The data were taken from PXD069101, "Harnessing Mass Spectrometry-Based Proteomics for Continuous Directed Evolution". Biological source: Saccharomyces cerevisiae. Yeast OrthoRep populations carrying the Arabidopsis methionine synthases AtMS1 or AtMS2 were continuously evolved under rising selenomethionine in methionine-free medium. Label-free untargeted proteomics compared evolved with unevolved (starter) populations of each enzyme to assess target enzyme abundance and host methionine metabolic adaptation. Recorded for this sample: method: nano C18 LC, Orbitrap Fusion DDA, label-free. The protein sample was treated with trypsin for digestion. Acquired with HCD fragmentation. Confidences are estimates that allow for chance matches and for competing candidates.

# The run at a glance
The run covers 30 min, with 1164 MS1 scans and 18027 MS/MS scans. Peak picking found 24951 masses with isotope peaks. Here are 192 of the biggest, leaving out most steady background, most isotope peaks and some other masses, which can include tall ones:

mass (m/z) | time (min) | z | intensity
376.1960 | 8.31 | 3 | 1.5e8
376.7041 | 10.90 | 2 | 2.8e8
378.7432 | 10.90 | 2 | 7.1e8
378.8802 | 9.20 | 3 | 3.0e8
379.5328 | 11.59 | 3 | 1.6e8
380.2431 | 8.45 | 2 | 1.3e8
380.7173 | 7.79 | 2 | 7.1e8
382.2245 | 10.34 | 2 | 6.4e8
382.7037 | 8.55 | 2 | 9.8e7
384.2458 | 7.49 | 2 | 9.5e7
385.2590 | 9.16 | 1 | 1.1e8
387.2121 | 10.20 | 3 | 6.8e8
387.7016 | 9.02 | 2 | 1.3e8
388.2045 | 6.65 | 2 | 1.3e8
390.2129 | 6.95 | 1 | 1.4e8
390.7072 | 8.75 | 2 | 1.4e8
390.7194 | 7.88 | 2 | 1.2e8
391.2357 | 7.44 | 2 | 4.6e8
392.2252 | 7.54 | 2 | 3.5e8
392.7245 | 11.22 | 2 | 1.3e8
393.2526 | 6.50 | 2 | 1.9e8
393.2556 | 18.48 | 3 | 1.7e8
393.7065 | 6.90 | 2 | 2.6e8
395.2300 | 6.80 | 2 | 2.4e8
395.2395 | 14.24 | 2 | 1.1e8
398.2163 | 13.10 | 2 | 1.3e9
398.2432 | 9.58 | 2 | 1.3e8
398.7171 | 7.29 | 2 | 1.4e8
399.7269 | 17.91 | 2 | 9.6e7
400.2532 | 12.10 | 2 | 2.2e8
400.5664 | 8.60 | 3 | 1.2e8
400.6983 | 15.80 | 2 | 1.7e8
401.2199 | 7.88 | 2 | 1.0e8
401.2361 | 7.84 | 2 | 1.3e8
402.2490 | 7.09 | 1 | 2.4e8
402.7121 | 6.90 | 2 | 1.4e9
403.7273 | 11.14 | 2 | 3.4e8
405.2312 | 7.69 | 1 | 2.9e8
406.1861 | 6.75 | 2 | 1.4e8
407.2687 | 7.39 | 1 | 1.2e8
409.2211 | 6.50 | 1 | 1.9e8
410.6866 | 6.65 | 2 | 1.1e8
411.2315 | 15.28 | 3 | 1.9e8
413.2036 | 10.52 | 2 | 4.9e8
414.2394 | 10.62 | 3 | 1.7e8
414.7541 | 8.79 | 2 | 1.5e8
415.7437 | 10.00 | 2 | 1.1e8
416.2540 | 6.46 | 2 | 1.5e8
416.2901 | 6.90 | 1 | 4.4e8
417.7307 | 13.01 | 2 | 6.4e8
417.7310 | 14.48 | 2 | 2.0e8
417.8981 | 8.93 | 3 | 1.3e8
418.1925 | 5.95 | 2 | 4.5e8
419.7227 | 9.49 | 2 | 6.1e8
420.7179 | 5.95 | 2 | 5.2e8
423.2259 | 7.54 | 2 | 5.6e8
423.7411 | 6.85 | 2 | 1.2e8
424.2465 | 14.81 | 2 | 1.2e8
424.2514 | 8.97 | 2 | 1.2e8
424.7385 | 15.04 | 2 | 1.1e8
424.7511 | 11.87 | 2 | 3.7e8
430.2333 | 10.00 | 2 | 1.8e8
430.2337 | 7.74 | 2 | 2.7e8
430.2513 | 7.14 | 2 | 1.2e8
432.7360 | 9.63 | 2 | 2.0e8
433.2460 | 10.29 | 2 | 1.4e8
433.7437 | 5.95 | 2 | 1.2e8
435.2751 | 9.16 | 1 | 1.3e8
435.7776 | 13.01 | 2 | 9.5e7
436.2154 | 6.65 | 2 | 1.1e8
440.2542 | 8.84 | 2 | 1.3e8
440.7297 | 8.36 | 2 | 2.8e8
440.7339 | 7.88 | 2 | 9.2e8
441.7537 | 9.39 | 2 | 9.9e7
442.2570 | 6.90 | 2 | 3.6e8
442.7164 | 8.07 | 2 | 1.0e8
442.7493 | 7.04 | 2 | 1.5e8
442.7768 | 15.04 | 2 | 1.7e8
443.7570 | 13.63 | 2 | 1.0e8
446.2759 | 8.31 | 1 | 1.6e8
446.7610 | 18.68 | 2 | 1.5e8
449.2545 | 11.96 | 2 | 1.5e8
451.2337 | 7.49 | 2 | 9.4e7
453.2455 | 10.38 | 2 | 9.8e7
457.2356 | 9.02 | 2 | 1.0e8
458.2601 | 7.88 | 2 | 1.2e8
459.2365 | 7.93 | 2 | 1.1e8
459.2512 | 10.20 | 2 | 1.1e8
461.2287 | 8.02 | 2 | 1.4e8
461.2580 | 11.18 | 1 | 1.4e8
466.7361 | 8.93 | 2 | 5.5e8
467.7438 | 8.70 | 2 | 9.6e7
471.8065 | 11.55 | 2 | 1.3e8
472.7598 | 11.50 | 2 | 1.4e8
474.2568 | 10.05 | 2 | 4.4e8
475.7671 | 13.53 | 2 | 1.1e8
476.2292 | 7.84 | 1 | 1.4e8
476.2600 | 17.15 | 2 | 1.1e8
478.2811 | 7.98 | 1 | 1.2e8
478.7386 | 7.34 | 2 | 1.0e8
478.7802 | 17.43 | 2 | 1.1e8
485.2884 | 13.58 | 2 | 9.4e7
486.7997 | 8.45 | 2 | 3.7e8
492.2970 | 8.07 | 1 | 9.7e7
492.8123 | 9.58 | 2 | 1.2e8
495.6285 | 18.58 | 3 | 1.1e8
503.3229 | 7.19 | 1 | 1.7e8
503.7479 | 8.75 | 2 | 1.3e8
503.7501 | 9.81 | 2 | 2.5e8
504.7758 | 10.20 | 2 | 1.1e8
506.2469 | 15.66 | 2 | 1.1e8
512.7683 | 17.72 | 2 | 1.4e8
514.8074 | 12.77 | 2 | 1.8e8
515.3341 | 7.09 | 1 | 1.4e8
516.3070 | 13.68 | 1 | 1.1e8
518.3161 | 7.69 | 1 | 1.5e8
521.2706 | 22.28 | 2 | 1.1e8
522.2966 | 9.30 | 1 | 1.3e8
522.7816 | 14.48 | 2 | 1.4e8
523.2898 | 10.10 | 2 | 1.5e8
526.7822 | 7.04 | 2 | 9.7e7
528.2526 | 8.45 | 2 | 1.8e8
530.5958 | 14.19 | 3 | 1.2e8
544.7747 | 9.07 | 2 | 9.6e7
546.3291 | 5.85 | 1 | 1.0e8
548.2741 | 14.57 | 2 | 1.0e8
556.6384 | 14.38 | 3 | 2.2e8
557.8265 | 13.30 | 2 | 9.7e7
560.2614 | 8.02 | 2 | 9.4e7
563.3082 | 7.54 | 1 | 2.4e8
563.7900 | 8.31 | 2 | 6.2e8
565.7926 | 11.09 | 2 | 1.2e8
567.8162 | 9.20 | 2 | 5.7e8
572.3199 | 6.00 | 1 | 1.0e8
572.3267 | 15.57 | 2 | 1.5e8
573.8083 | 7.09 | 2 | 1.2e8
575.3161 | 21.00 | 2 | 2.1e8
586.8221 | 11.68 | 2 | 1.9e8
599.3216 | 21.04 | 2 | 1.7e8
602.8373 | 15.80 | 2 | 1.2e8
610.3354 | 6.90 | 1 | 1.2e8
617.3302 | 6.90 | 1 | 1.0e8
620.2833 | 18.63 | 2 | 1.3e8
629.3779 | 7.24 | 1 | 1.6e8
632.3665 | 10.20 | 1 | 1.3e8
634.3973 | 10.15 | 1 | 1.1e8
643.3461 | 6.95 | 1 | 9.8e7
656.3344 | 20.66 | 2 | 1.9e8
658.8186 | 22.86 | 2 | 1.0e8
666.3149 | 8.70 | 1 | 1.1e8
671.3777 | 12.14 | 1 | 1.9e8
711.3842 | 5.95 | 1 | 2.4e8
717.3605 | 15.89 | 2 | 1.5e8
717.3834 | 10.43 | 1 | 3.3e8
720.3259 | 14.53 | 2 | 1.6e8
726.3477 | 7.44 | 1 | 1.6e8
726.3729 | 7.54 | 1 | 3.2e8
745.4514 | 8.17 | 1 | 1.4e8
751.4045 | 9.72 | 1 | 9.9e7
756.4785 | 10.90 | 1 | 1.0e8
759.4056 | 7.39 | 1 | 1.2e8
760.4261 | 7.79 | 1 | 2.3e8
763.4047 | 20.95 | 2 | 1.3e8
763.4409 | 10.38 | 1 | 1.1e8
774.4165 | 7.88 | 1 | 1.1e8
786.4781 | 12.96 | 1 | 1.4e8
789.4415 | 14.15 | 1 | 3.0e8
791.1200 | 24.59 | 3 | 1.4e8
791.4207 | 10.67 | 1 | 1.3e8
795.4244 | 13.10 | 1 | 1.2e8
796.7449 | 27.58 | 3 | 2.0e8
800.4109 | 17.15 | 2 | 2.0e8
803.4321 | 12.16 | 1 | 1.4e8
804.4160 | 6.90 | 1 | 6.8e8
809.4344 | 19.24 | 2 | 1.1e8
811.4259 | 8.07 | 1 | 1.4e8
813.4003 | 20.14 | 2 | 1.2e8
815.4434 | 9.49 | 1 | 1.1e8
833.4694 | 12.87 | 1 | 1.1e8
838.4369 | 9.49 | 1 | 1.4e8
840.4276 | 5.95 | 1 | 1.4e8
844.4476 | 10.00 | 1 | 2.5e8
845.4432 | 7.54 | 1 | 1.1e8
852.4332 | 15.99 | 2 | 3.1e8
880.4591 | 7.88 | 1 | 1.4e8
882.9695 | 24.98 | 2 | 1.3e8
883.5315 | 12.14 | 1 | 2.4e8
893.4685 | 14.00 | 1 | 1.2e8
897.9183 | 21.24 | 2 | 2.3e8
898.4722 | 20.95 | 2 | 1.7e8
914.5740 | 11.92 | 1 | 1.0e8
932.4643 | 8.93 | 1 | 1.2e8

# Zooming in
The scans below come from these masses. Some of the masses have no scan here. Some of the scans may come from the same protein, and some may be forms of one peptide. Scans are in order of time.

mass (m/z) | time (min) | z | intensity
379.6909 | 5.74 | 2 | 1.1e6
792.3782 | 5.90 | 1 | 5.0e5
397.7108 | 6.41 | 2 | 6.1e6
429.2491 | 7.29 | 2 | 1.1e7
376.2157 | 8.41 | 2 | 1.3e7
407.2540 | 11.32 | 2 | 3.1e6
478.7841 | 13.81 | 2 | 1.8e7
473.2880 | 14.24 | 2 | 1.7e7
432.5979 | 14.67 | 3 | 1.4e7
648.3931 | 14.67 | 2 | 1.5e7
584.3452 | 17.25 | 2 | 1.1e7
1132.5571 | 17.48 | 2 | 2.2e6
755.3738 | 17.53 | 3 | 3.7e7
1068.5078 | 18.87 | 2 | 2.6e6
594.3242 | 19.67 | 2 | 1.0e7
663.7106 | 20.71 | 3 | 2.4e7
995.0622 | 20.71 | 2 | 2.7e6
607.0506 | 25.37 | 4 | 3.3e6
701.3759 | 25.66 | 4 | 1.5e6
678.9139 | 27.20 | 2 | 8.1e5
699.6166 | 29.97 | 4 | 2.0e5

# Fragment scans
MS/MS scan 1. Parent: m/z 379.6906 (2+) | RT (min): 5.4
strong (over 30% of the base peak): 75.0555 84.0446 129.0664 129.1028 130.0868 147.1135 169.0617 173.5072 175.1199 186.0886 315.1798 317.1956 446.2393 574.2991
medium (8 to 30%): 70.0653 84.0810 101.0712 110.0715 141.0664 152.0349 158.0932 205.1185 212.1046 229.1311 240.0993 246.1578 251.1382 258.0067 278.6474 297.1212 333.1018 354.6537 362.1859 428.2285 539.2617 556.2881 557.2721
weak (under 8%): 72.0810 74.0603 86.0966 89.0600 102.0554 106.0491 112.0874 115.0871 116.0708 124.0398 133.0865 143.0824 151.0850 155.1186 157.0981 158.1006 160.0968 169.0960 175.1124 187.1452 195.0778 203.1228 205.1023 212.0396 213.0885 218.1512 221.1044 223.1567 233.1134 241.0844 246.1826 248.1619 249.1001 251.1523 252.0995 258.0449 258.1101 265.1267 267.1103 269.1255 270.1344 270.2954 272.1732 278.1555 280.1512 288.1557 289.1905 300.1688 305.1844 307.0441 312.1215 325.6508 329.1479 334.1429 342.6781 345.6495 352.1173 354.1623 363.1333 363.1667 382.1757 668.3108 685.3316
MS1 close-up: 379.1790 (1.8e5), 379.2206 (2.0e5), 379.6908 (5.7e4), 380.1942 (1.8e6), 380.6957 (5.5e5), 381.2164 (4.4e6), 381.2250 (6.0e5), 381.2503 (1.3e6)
Plausible peptides:
- [Gln->pyro-Glu]-QQAAETK: 90%
Fragment matches: T immonium 74.0603, a1 84.0446, K-NH3 immonium 84.0810, Q immonium 101.0712, E immonium 102.0554, y1-H2O 129.1028, y1-NH3 130.0868, y1 147.1135, a2 212.1046, b2 240.0993, y2 248.1619, y5-H2O++ 251.1382, b4 382.1757

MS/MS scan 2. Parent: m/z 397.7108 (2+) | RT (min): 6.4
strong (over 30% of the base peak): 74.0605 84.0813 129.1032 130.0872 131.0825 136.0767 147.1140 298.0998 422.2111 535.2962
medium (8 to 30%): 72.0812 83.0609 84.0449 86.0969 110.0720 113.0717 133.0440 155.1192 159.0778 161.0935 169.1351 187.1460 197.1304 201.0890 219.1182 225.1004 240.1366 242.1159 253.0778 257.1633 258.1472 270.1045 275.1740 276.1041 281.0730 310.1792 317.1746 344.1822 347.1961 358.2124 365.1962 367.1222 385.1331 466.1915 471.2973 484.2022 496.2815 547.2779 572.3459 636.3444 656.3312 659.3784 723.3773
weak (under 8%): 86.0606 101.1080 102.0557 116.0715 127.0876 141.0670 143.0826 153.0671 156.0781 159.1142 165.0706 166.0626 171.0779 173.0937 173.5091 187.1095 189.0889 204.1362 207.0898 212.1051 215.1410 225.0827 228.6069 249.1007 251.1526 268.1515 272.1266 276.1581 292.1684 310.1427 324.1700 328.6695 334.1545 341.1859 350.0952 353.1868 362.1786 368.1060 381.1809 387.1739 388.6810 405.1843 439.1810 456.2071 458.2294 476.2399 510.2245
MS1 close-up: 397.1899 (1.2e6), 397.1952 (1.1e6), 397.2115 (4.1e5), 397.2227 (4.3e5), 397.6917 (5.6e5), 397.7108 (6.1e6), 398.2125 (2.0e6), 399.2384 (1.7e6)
Plausible peptides:
- ASTIM[Oxidation]QK: 99%
Fragment matches: T immonium 74.0605, Q-NH3 immonium 84.0449, K-NH3 immonium 84.0813, L/I immonium 86.0969, K immonium 101.1080, y1-H2O 129.1032, y1-NH3 130.0872, a2 131.0825, b2-H2O 141.0670, y1 147.1140, b2 159.0778, b3-H2O 242.1159, y2-H2O 257.1633, y2-NH3 258.1472, y4++ 268.1515, y2 275.1740, y6-H2O++ 353.1868, y3-CH4SO 358.2124, int. TIM[Oxidation] 362.1786, y3-NH3 405.1843, y3 422.2111, y4-CH4SO 471.2973, y4 535.2962, y5-CH4SO 572.3459, y5 636.3444, y6-CH4SO 659.3784, y6 723.3773

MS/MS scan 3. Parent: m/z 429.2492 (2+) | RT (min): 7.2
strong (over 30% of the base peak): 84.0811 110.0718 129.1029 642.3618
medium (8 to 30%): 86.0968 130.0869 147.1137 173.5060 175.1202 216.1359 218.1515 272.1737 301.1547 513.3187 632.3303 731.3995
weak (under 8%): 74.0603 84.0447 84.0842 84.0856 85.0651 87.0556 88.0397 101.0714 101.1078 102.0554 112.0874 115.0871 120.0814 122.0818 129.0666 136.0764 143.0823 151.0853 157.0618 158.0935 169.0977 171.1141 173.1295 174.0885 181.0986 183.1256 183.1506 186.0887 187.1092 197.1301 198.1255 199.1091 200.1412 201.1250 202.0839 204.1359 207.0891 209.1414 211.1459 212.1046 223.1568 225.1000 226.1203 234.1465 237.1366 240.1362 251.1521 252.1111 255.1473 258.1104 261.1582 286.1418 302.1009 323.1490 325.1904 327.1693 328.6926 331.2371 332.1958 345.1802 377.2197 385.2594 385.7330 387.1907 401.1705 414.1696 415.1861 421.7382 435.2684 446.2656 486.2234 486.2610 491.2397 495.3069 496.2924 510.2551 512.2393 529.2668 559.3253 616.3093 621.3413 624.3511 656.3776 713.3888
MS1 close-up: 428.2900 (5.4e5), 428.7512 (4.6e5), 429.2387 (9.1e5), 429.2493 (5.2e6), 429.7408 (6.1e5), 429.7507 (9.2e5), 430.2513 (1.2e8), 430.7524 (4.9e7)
Plausible peptides:
- SKEQLPR: 99%
Fragment matches: E-H2O immonium 84.0447, K-NH3 immonium 84.0811, L/I immonium 86.0968, Q immonium 101.0714, K immonium 101.1078, E immonium 102.0554, R-NH3 immonium 112.0874, y1-NH3 158.0935, y1 175.1202, b2-H2O 198.1255, b2-NH3 199.1091, b2 216.1359, y2-NH3 255.1473, y2 272.1737, b3-H2O 327.1693, b3 345.1802, y6-NH3++ 377.2197, y3 385.2594, y6++ 385.7330, y4-H2O 495.3069, y4-NH3 496.2924, y4 513.3187, y5-H2O 624.3511, y5 642.3618

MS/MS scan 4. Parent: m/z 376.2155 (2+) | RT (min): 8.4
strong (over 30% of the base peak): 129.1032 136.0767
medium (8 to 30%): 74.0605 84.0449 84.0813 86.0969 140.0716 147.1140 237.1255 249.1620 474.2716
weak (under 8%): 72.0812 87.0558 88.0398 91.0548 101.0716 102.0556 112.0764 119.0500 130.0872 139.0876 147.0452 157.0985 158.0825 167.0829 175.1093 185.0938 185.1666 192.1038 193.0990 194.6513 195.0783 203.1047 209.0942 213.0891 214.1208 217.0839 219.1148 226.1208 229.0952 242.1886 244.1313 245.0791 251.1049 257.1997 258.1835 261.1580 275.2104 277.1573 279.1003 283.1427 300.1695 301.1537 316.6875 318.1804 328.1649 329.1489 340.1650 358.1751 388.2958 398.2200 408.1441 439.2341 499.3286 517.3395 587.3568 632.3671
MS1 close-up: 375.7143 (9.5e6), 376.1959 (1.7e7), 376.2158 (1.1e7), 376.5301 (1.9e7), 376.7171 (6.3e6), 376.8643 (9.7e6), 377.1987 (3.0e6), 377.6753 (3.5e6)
Plausible peptides: no reliable match

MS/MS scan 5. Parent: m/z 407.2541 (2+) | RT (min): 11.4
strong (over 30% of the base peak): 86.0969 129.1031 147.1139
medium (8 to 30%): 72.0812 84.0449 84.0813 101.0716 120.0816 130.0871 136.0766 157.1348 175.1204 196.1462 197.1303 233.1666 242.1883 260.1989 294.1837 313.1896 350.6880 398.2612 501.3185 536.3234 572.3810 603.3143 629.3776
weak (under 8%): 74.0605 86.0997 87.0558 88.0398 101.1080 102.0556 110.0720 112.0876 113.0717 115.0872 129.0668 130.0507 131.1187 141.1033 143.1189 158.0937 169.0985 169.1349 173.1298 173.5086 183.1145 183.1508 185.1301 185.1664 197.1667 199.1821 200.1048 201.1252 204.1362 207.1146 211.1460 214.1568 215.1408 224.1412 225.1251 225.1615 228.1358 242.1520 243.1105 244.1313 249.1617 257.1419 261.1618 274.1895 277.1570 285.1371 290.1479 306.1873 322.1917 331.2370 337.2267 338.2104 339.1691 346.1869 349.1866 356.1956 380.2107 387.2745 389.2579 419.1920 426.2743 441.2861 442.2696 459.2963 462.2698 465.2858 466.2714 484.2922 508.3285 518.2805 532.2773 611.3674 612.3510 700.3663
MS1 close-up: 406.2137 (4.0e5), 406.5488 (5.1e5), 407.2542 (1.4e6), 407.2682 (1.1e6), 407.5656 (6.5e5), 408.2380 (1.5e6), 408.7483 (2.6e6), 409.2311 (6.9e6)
Plausible peptides:
- AIQNLVR: 98%
Fragment matches: V immonium 72.0812, Q-NH3 immonium 84.0449, L/I immonium 86.0969, N immonium 87.0558, Q immonium 101.0716, R-NH3 immonium 112.0876, a2 157.1348, y1-NH3 158.0937, y1 175.1204, b2 185.1301, y2 274.1895, b3 313.1896, int. IQN 356.1956, y3 387.2745, y4-NH3 484.2922, y4 501.3185, y5-NH3 612.3510, y5 629.3776

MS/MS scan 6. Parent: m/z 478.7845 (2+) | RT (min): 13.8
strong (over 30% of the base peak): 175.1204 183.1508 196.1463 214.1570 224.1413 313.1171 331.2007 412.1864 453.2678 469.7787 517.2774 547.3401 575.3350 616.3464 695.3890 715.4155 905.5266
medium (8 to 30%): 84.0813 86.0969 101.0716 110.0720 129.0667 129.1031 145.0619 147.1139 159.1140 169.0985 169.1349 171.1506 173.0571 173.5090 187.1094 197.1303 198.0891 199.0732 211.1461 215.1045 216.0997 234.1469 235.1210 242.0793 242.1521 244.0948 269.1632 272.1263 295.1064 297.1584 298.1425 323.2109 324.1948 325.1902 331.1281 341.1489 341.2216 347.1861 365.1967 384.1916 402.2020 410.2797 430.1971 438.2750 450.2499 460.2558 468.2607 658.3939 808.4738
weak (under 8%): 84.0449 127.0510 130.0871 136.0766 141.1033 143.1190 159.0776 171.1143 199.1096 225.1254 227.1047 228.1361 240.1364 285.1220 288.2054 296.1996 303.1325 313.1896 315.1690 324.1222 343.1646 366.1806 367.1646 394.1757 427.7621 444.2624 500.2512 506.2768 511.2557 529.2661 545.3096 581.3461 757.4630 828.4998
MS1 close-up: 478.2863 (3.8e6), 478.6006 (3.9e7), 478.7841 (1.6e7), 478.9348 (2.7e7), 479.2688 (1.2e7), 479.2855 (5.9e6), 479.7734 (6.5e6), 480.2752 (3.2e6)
Plausible peptides:
- QLVVGGLDR: 99%
Fragment matches: Q-NH3 immonium 84.0449, L/I immonium 86.0969, a1 101.0716, y1 175.1204, a2 214.1570, b2-H2O 224.1413, b2-NH3 225.1254, int. GGL 228.1361, b2 242.1521, int. VVGG 313.1896, b3-H2O 323.2109, b3-NH3 324.1948, b3 341.2216, int. GGLD 343.1646, y4 460.2558, prec-H2O++ 469.7787, y5-NH3 500.2512, y5 517.2774, y6 616.3464, y7 715.4155, y8 828.4998

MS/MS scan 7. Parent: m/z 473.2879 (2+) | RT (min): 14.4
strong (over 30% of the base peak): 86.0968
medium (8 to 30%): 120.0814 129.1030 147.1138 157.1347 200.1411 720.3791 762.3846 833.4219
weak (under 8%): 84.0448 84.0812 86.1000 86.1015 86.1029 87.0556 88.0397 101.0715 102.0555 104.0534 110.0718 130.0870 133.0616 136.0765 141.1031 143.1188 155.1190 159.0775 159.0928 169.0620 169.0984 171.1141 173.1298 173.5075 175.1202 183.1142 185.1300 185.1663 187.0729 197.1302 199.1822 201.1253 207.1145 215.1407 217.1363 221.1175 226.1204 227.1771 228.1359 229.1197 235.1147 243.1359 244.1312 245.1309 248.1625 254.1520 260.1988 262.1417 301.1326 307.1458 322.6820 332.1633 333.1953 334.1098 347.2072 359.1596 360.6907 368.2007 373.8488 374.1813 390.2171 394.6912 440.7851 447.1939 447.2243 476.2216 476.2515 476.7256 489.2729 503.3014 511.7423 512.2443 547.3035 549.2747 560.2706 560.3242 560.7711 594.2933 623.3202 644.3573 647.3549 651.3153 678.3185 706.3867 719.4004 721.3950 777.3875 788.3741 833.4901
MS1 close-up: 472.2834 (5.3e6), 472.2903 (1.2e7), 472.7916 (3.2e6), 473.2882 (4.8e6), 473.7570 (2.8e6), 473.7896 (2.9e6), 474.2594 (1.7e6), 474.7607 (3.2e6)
Plausible peptides: unknown

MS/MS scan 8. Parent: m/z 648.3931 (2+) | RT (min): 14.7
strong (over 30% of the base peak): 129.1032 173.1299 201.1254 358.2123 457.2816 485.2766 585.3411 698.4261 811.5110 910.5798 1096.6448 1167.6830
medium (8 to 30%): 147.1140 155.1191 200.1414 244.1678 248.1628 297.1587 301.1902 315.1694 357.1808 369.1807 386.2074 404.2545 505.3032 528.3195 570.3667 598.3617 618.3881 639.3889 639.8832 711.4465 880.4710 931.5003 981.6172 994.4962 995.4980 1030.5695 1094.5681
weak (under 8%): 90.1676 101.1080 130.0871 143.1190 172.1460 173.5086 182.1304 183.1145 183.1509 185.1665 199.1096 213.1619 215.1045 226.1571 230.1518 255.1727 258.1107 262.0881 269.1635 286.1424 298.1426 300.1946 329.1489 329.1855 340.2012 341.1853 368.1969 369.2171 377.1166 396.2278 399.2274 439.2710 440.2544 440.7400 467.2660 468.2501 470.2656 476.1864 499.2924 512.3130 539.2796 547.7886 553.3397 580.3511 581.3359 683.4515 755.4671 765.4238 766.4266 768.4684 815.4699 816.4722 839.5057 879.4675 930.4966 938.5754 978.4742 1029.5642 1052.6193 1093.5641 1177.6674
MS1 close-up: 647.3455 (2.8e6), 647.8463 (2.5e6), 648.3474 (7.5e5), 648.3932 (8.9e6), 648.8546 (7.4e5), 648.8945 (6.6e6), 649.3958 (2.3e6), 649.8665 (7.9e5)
Plausible peptides:
- KADAVLLGAVGGPK: 99%
Fragment matches: a1 101.1080, y1-H2O 129.1032, y1-NH3 130.0871, y1 147.1140, a2 172.1460, b2-H2O 182.1304, b2-NH3 183.1145, int. VL-CO 185.1665, b2 200.1414, int. VL 213.1619, y2-H2O 226.1571, y2 244.1678, int. ADA 258.1107, int. DAV 286.1424, b3-H2O 297.1587, b3-NH3 298.1426, y3 301.1902, b3 315.1694, y4-H2O 340.2012, y4-NH3 341.1853, int. ADAV 357.1808, y4 358.2123, b4-H2O 368.1969, b4-NH3 369.1807, b4 386.2074, int. DAVL 399.2274, y5-NH3 440.2544, y5 457.2816, b5-H2O 467.2660, b5-NH3 468.2501, b5 485.2766, y6 528.3195, a6 570.3667, b6-H2O 580.3511, b6-NH3 581.3359, y7 585.3411, b6 598.3617, prec-H2O++ 639.3889, prec-NH3++ 639.8832, a7 683.4515, y8 698.4261, b7 711.4465, b8 768.4684, y9 811.5110, b9 839.5057, y10 910.5798, b10 938.5754, y11 981.6172, b12 1052.6193, y12 1096.6448, y13 1167.6830

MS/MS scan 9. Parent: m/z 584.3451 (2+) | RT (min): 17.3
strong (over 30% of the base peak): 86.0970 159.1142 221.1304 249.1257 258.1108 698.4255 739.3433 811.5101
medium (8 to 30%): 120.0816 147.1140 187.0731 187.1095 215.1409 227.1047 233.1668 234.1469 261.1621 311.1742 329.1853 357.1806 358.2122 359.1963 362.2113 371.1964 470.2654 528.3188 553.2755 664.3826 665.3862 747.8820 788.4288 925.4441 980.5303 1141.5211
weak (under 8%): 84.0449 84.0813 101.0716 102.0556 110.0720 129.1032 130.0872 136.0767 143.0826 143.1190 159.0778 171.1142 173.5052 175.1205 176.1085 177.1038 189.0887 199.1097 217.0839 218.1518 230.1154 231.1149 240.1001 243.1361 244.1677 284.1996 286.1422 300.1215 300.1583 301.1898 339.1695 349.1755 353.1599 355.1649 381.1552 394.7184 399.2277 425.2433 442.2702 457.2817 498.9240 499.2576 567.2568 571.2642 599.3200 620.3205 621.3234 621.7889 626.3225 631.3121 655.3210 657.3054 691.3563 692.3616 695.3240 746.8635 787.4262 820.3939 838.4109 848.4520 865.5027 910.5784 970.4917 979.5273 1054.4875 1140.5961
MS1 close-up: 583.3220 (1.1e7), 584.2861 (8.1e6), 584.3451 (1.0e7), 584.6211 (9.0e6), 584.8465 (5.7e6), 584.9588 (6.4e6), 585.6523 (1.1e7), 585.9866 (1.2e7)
Compared with scan 8, this peptide measures about 128.10 Da lighter. Recurring here: that scan's y2, y3, y4, y5, y6, y8, y9 and y10. Moved by the same mass: scan 8's b3 to 187.0731 (b2 here), b4 to 258.1108 (b3 here), b5 to 357.1806 (b4 here), b6 to 470.2654 (b5 here).
Plausible peptides:
- ADAVLLGAVGGPK: 99%
Fragment matches: K-NH3 immonium 84.0813, L/I immonium 86.0970, y1-H2O 129.1032, y1-NH3 130.0872, y1 147.1140, a2 159.0778, b2 187.0731, a3 230.1154, b3-H2O 240.1001, y2 244.1677, b3 258.1108, int. AVL 284.1996, int. DAV 286.1422, y3 301.1898, int. VGGP 311.1742, a4 329.1853, b4-H2O 339.1695, b4 357.1806, y4 358.2122, int. DAVL 399.2277, a5 442.2702, y5 457.2817, b5 470.2654, y6 528.3188, y8 698.4255, y9 811.5101, y10 910.5784
Probable co-eluting peptide: TFLFTSESVGEGHPDK, 3+, precursor 584.29. Ions: b2 249.1257, y3 359.1963, b3 362.2113, y5 553.2755, y7 739.3433, y8 838.4109, y9 925.4441, y10 1054.4875, y11 1141.5211

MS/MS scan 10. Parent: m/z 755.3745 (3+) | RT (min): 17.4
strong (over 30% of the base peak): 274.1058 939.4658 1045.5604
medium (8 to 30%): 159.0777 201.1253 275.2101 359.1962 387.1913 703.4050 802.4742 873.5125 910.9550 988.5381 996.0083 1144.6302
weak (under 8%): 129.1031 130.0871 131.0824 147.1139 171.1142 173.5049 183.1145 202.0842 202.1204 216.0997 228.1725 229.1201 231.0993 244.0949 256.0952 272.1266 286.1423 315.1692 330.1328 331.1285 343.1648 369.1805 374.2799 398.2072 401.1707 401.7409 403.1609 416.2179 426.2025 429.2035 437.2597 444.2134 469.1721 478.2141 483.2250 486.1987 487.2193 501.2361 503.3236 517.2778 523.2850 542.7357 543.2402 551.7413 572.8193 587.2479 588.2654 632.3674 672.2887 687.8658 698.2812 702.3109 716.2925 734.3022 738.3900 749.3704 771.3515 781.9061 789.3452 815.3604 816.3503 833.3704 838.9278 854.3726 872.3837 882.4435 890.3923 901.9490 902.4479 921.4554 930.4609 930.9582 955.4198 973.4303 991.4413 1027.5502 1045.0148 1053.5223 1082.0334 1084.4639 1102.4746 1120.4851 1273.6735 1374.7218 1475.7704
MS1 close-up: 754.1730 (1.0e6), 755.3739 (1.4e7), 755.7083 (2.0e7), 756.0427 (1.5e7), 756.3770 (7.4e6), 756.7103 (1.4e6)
Plausible peptides:
- TGDLGGSNSTTEVGDAVAEEVKK: 99%
Fragment matches: y1-H2O 129.1031, y1-NH3 130.0871, a2 131.0824, y1 147.1139, b2 159.0777, int. LG 171.1142, int. DL-CO 201.1253, int. SN 202.0842, int. VK 228.1725, int. DL 229.1201, int. TE 231.0993, int. GDA 244.0949, b3-H2O 256.0952, int. VGD 272.1266, b3 274.1058, y2 275.2101, int. GDL 286.1423, int. LGGS 315.1692, int. AEE 330.1328, int. GDLG 343.1648, a4 359.1962, b4-H2O 369.1805, y3 374.2799, b4 387.1913, int. EVGD 401.1707, y7++ 401.7409, a5 416.2179, b5-H2O 426.2025, int. VAEE 429.2035, y8++ 437.2597, b5 444.2134, b6-H2O 483.2250, b6 501.2361, y4 503.3236, y10++ 523.2850, y11++ 572.8193, b7 588.2654, y5 632.3674, y13++ 687.8658, b8 702.3109, y6 703.4050, y14++ 738.3900, prec-H2O+++ 749.3704, y15++ 781.9061, b9 789.3452, y7 802.4742, y16++ 838.9278, b10-H2O 872.3837, y8 873.5125, y17++ 882.4435, b10 890.3923, y18-H2O++ 901.9490, y18-NH3++ 902.4479, y18++ 910.9550, y19-H2O++ 930.4609, y19-NH3++ 930.9582, y19++ 939.4658, b11-H2O 973.4303, y9 988.5381, b11 991.4413, y20++ 996.0083, y10-H2O 1027.5502, y21-NH3++ 1045.0148, y10 1045.5604, y21++ 1053.5223, y22++ 1082.0334, b12-H2O 1102.4746, b12 1120.4851, y11 1144.6302, y12 1273.6735, y13 1374.7218, y14 1475.7704

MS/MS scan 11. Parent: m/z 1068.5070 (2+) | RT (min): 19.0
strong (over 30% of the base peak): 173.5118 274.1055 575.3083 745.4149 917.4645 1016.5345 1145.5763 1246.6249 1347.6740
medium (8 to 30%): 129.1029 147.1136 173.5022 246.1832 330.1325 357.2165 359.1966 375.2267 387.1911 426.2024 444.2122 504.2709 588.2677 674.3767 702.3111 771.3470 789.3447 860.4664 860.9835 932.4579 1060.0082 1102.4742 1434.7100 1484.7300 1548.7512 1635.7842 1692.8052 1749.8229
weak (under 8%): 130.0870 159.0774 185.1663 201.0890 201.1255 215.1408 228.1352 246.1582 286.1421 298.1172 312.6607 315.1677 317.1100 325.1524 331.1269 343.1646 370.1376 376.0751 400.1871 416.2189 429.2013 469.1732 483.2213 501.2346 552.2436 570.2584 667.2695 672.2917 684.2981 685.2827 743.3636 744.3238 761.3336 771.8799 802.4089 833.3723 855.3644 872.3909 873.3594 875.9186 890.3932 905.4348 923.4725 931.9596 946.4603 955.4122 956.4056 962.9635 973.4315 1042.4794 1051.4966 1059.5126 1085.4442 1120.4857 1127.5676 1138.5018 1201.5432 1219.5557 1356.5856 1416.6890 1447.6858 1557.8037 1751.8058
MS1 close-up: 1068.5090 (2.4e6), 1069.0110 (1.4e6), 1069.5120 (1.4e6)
Relative to scan 10, the neutral mass is about 128.10 Da lighter. The peaks in common include scan 10's b5, b6, b7, b8, b9, b10, b12 and y1. Shifted by that mass: scan 10's y3 to 246.1832 (y2 here), y4 to 375.2267 (y3 here), y5 to 504.2709 (y4 here), y6 to 575.3083 (y5 here), y7 to 674.3767 (y6 here).
Plausible peptides:
- TGDLGGSNSTTEVGDAVAEEVK: 99%
Fragment matches: y1-H2O 129.1029, y1-NH3 130.0870, y1 147.1136, b2 159.0774, int. AE 201.0890, int. LGG 228.1352, y2 246.1832, b3 274.1055, int. GDL 286.1421, int. LGGS 315.1677, int. AEE 330.1325, int. GDLG 343.1646, y3-H2O 357.2165, a4 359.1966, y3 375.2267, b4 387.1911, a5 416.2189, b5-H2O 426.2024, int. VAEE 429.2013, b5 444.2122, b6-H2O 483.2213, b6 501.2346, y4 504.2709, b7-H2O 570.2584, y5 575.3083, b7 588.2677, y6 674.3767, b8-H2O 684.2981, b8-NH3 685.2827, b8 702.3111, y7 745.4149, b9 789.3447, b10-NH3 873.3594, b10 890.3932, y9 917.4645, y19++ 931.9596, y19++ isotope 932.4579, b11-H2O 973.4315, y10 1016.5345, prec-H2O++ 1059.5126, prec-H2O++ isotope 1060.0082, b12-H2O 1102.4742, b12 1120.4857, y11-H2O 1127.5676, y11 1145.5763, b13-H2O 1201.5432, b13 1219.5557, y12 1246.6249, y13 1347.6740, y14-H2O 1416.6890, y14 1434.7100, y15 1548.7512, y16 1635.7842, y17 1692.8052, y18 1749.8229

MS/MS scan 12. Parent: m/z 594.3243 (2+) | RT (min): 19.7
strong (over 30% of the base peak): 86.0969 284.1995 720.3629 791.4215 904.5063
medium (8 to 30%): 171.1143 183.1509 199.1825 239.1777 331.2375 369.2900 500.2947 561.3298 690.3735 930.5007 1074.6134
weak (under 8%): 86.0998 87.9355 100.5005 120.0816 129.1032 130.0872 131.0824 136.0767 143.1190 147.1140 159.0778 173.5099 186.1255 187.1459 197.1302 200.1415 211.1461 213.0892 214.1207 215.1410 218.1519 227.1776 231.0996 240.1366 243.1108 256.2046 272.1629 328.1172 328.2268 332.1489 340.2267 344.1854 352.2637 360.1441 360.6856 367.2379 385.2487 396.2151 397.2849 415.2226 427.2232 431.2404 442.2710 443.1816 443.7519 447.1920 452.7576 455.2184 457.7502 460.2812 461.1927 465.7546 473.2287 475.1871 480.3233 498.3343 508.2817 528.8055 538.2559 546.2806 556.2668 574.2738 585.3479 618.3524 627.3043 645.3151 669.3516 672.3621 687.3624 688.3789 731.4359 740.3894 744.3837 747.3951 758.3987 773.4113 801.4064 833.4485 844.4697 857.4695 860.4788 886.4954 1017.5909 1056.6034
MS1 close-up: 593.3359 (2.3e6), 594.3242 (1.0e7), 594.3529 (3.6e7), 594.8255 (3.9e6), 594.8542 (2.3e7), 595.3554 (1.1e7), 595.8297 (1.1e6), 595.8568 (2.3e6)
Plausible peptides:
- ASVPIPDDFVK: 99%
Fragment matches: L/I immonium 86.0969, F immonium 120.0816, y1-H2O 129.1032, y1-NH3 130.0872, a2 131.0824, y1 147.1140, b2 159.0778, b3-H2O 240.1366, int. PDD 328.1172, y6++ 360.6856, y8++ 465.7546, int. PDDF 475.1871, y4 508.2817, int. PIPDD 538.2559, y6 720.3629, y7 833.4485, y8 930.5007

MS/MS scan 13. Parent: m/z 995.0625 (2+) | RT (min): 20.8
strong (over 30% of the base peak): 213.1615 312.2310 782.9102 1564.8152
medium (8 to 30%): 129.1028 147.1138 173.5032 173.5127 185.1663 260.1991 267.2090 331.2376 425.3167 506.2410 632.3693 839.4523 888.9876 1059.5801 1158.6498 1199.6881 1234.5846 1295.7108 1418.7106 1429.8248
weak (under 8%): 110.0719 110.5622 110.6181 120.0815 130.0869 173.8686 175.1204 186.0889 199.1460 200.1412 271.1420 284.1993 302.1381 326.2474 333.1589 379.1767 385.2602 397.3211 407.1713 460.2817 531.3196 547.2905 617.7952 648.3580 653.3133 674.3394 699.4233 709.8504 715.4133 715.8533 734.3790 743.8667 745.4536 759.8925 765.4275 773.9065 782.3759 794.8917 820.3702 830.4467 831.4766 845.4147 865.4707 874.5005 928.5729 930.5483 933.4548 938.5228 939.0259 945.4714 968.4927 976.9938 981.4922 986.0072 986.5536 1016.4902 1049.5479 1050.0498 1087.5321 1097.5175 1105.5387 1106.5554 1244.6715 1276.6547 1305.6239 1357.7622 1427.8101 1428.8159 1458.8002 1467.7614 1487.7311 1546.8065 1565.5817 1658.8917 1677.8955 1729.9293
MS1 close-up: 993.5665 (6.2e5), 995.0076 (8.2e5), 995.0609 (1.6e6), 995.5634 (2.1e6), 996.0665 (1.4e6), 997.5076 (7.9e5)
Plausible peptides:
- IVVLPGDHVGQEITAEAIK: 99%
Fragment matches: H immonium 110.0719, y1-H2O 129.1028, y1-NH3 130.0869, y1 147.1138, a2 185.1663, int. GQ 186.0889, int. VV 199.1460, b2 213.1615, y2 260.1991, int. TAE 302.1381, b3 312.2310, y3 331.2376, a4 397.3211, int. PGDH 407.1713, b4 425.3167, y4 460.2817, int. PGDHV 506.2410, y5 531.3196, y6 632.3693, y12++ 648.3580, y14++ 734.3790, y7 745.4536, b15++ 765.4275, y15-H2O++ 773.9065, y15++ 782.9102, y16-H2O++ 830.4467, b8 831.4766, y16++ 839.4523, b17++ 865.4707, y8 874.5005, y17++ 888.9876, b9 930.5483, y18++ 938.5228, y18++ isotope 939.0259, prec-NH3++ 986.5536, y10 1059.5801, y11 1158.6498, b12 1244.6715, y12 1295.7108, b13 1357.7622, b14 1458.8002, y14 1467.7614, y15-H2O 1546.8065, y15 1564.8152, b16 1658.8917, y16 1677.8955, b17 1729.9293

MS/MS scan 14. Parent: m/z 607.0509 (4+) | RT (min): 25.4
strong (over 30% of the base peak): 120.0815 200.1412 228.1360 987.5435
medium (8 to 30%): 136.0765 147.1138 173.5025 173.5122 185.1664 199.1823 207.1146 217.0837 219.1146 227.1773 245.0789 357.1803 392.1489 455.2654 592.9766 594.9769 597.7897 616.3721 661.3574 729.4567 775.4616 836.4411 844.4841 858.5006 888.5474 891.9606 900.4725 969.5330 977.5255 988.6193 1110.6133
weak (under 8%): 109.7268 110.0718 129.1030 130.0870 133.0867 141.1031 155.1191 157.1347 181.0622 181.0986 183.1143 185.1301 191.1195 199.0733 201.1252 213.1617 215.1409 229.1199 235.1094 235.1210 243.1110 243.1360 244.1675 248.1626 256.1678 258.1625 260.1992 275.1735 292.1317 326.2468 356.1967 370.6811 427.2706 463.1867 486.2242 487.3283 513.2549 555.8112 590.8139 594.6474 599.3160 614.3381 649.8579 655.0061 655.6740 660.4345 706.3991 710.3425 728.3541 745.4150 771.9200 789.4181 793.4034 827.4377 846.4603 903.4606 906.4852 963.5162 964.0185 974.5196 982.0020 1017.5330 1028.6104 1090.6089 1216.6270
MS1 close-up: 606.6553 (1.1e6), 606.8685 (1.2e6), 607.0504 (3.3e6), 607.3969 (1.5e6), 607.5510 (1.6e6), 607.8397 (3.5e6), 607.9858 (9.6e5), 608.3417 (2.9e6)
Plausible peptides:
- DEFAYQEMIAHLALNSHPNPK: 99%
Fragment matches: H immonium 110.0718, F immonium 120.0815, y1-H2O 129.1030, y1-NH3 130.0870, Y immonium 136.0765, y1 147.1138, a2 217.0837, y4++ 228.1360, y2 244.1675, b2 245.0789, b3 392.1489, y4 455.2654, b4 463.1867, y11++ 614.3381, y12++ 649.8579, y17+++ 655.0061, y13++ 706.3991, y14++ 771.9200, y7 793.4034, y15-H2O++ 827.4377, y15++ 836.4411, y16-NH3++ 891.9606, y16++ 900.4725, y8 906.4852, y9 977.5255, y17++ 982.0020, y10 1090.6089
Probable co-eluting peptide: NIEELENLLK, 2+, precursor 607.84. Ions: y2 260.1992, b3 357.1803, b4 486.2242, y4 487.3283, y5 616.3721, b6 728.3541, y6 729.4567, y7 858.5006, y8 987.5435

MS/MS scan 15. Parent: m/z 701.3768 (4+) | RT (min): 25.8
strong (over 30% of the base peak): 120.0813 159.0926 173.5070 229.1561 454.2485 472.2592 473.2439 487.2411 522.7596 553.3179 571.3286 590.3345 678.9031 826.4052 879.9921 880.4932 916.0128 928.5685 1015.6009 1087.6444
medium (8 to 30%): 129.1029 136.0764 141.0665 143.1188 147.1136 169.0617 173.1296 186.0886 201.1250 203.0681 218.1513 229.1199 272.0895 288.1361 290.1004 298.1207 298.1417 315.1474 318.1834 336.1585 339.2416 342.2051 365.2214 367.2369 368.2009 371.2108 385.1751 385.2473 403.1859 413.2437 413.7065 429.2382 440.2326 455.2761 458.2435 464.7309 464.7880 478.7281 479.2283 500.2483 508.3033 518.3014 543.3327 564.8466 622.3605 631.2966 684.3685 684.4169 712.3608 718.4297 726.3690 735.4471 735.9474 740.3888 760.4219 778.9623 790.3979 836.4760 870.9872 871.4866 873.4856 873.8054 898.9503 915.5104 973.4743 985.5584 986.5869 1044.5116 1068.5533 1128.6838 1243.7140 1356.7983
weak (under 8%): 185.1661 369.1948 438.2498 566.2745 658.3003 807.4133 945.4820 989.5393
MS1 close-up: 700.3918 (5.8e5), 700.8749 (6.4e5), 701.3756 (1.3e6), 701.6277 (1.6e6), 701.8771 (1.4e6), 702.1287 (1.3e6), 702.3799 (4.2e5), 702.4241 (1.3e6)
Plausible peptides:
- ANLRPC[Carbamidomethyl]NFASDSLLDLSPIKPQFAK: 99%
Fragment matches: F immonium 120.0813, y1-H2O 129.1029, y1 147.1136, b2-NH3 169.0617, b2 186.0886, y2-NH3 201.1250, int. SD 203.0681, y2 218.1513, int. LD 229.1199, int. SDS-H2O 272.0895, int. SDS 290.1004, int. PIK 339.2416, int. LLD 342.2051, y3 365.2214, int. SDSL 403.1859, b7++ 413.7065, int. DSLL 429.2382, b4-NH3 438.2498, b4 455.2761, y8++ 464.7880, b8-NH3++ 478.7281, b8-NH3++ isotope 479.2283, b8++ 487.2411, y9++ 508.3033, b9++ 522.7596, y10++ 564.8466, b10++ 566.2745, y5 590.3345, y11++ 622.3605, b12-H2O++ 658.3003, y12++ 678.9031, a6 684.3685, b6 712.3608, y6 718.4297, y13++ 735.4471, y13++ isotope 735.9474, y14++ 778.9623, b7 826.4052, y15++ 836.4760, y16-H2O++ 870.9872, y16-NH3++ 871.4866, y16++ 879.9921, y16++ isotope 880.4932, y17++ 915.5104, y17++ isotope 916.0128, y8 928.5685, a8 945.4820, b8 973.4743, y9 1015.6009, b9 1044.5116, y10 1128.6838, y11 1243.7140, y12 1356.7983

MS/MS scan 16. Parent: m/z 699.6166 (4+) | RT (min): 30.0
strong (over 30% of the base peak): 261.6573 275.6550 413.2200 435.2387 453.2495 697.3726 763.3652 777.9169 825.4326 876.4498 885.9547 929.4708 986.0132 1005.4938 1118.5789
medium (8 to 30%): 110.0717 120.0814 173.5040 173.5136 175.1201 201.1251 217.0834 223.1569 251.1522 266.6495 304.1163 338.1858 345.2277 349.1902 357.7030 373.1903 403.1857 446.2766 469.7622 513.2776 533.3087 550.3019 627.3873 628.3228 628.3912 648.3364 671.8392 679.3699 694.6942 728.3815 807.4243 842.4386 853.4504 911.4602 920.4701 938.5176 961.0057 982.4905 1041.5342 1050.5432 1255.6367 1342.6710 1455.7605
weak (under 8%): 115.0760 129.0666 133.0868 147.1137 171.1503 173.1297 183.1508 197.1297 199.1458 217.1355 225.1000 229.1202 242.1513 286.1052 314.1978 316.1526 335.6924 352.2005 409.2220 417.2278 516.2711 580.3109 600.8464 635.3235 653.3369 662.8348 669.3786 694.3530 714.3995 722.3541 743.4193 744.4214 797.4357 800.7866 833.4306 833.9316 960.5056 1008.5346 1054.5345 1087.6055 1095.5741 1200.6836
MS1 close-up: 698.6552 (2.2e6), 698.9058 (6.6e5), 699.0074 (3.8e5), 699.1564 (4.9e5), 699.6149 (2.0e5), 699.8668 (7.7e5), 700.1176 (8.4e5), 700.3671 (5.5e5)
Plausible peptides:
- HLTTPFQLSSEVLSHIEIDDSTGLR: 99%
Fragment matches: H immonium 110.0717, F immonium 120.0814, int. LS-CO 173.1297, y1 175.1201, int. LS 201.1251, int. SE 217.0834, a2 223.1569, int. SH 225.1000, int. EV 229.1202, int. QL 242.1513, b2 251.1522, b5-H2O++ 266.6495, b5++ 275.6550, int. SSE-H2O 286.1052, int. SSE 304.1163, int. SEV 316.1526, int. LSH 338.1858, y3 345.2277, b6++ 349.1902, b3 352.2005, int. PFQ 373.1903, int. SSEV 403.1857, b7++ 413.2200, b4-H2O 435.2387, y4 446.2766, b4 453.2495, b8++ 469.7622, b9++ 513.2776, y5 533.3087, b5 550.3019, y11++ 628.3228, y6 648.3364, y12-H2O++ 662.8348, a6 669.3786, y12++ 671.8392, b6 697.3726, y13++ 728.3815, y7 763.3652, y14++ 777.9169, a7 797.4357, b7-H2O 807.4243, b7 825.4326, y15-H2O++ 833.4306, y15-NH3++ 833.9316, y15++ 842.4386, y8 876.4498, y16++ 885.9547, y17-H2O++ 920.4701, y17++ 929.4708, b8 938.5176, b17++ 960.5056, y18++ 986.0132, y9 1005.4938, y19-NH3++ 1041.5342, y10 1118.5789, y11 1255.6367, y12 1342.6710, y13 1455.7605

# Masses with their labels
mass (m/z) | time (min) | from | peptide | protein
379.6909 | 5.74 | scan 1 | [Gln->pyro-Glu]-QQAAETK | RRB1
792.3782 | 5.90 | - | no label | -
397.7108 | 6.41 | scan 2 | ASTIM[Oxidation]QK | TRR1
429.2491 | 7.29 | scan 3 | SKEQLPR | GLK1
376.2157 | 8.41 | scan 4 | no label | -
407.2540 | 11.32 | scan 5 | AIQNLVR | EMI2
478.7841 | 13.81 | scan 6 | QLVVGGLDR | KRS1
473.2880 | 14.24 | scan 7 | no label | -
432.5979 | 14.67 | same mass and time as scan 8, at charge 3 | KADAVLLGAVGGPK | LEU2
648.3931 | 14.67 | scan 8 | KADAVLLGAVGGPK | LEU2
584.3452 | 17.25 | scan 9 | ADAVLLGAVGGPK | LEU2
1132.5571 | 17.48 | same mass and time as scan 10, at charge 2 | TGDLGGSNSTTEVGDAVAEEVKK | LEU2
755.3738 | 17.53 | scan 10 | TGDLGGSNSTTEVGDAVAEEVKK | LEU2
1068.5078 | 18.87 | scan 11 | TGDLGGSNSTTEVGDAVAEEVK | LEU2
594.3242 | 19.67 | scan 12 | ASVPIPDDFVK | DYS1
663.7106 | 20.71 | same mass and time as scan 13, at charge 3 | IVVLPGDHVGQEITAEAIK | LEU2
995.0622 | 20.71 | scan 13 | IVVLPGDHVGQEITAEAIK | LEU2
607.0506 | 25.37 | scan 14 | DEFAYQEMIAHLALNSHPNPK | SPE3
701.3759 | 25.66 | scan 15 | ANLRPC[Carbamidomethyl]NFASDSLLDLSPIKPQFAK | LEU2
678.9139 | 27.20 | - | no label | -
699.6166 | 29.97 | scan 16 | HLTTPFQLSSEVLSHIEIDDSTGLR | GLK1

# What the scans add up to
- Scans 3 and 16: 2 peptides of Glucokinase-1 (GLK1, P17709). These scans cover residues 354-385 of its 500 residues.
- Scans 8, 9, 10, 11, 13 and 15: 6 peptides of 3-isopropylmalate dehydrogenase (LEU2, P04173). These scans cover residues 7-25, 68-81, 104-128 and 339-361 of its 364 residues.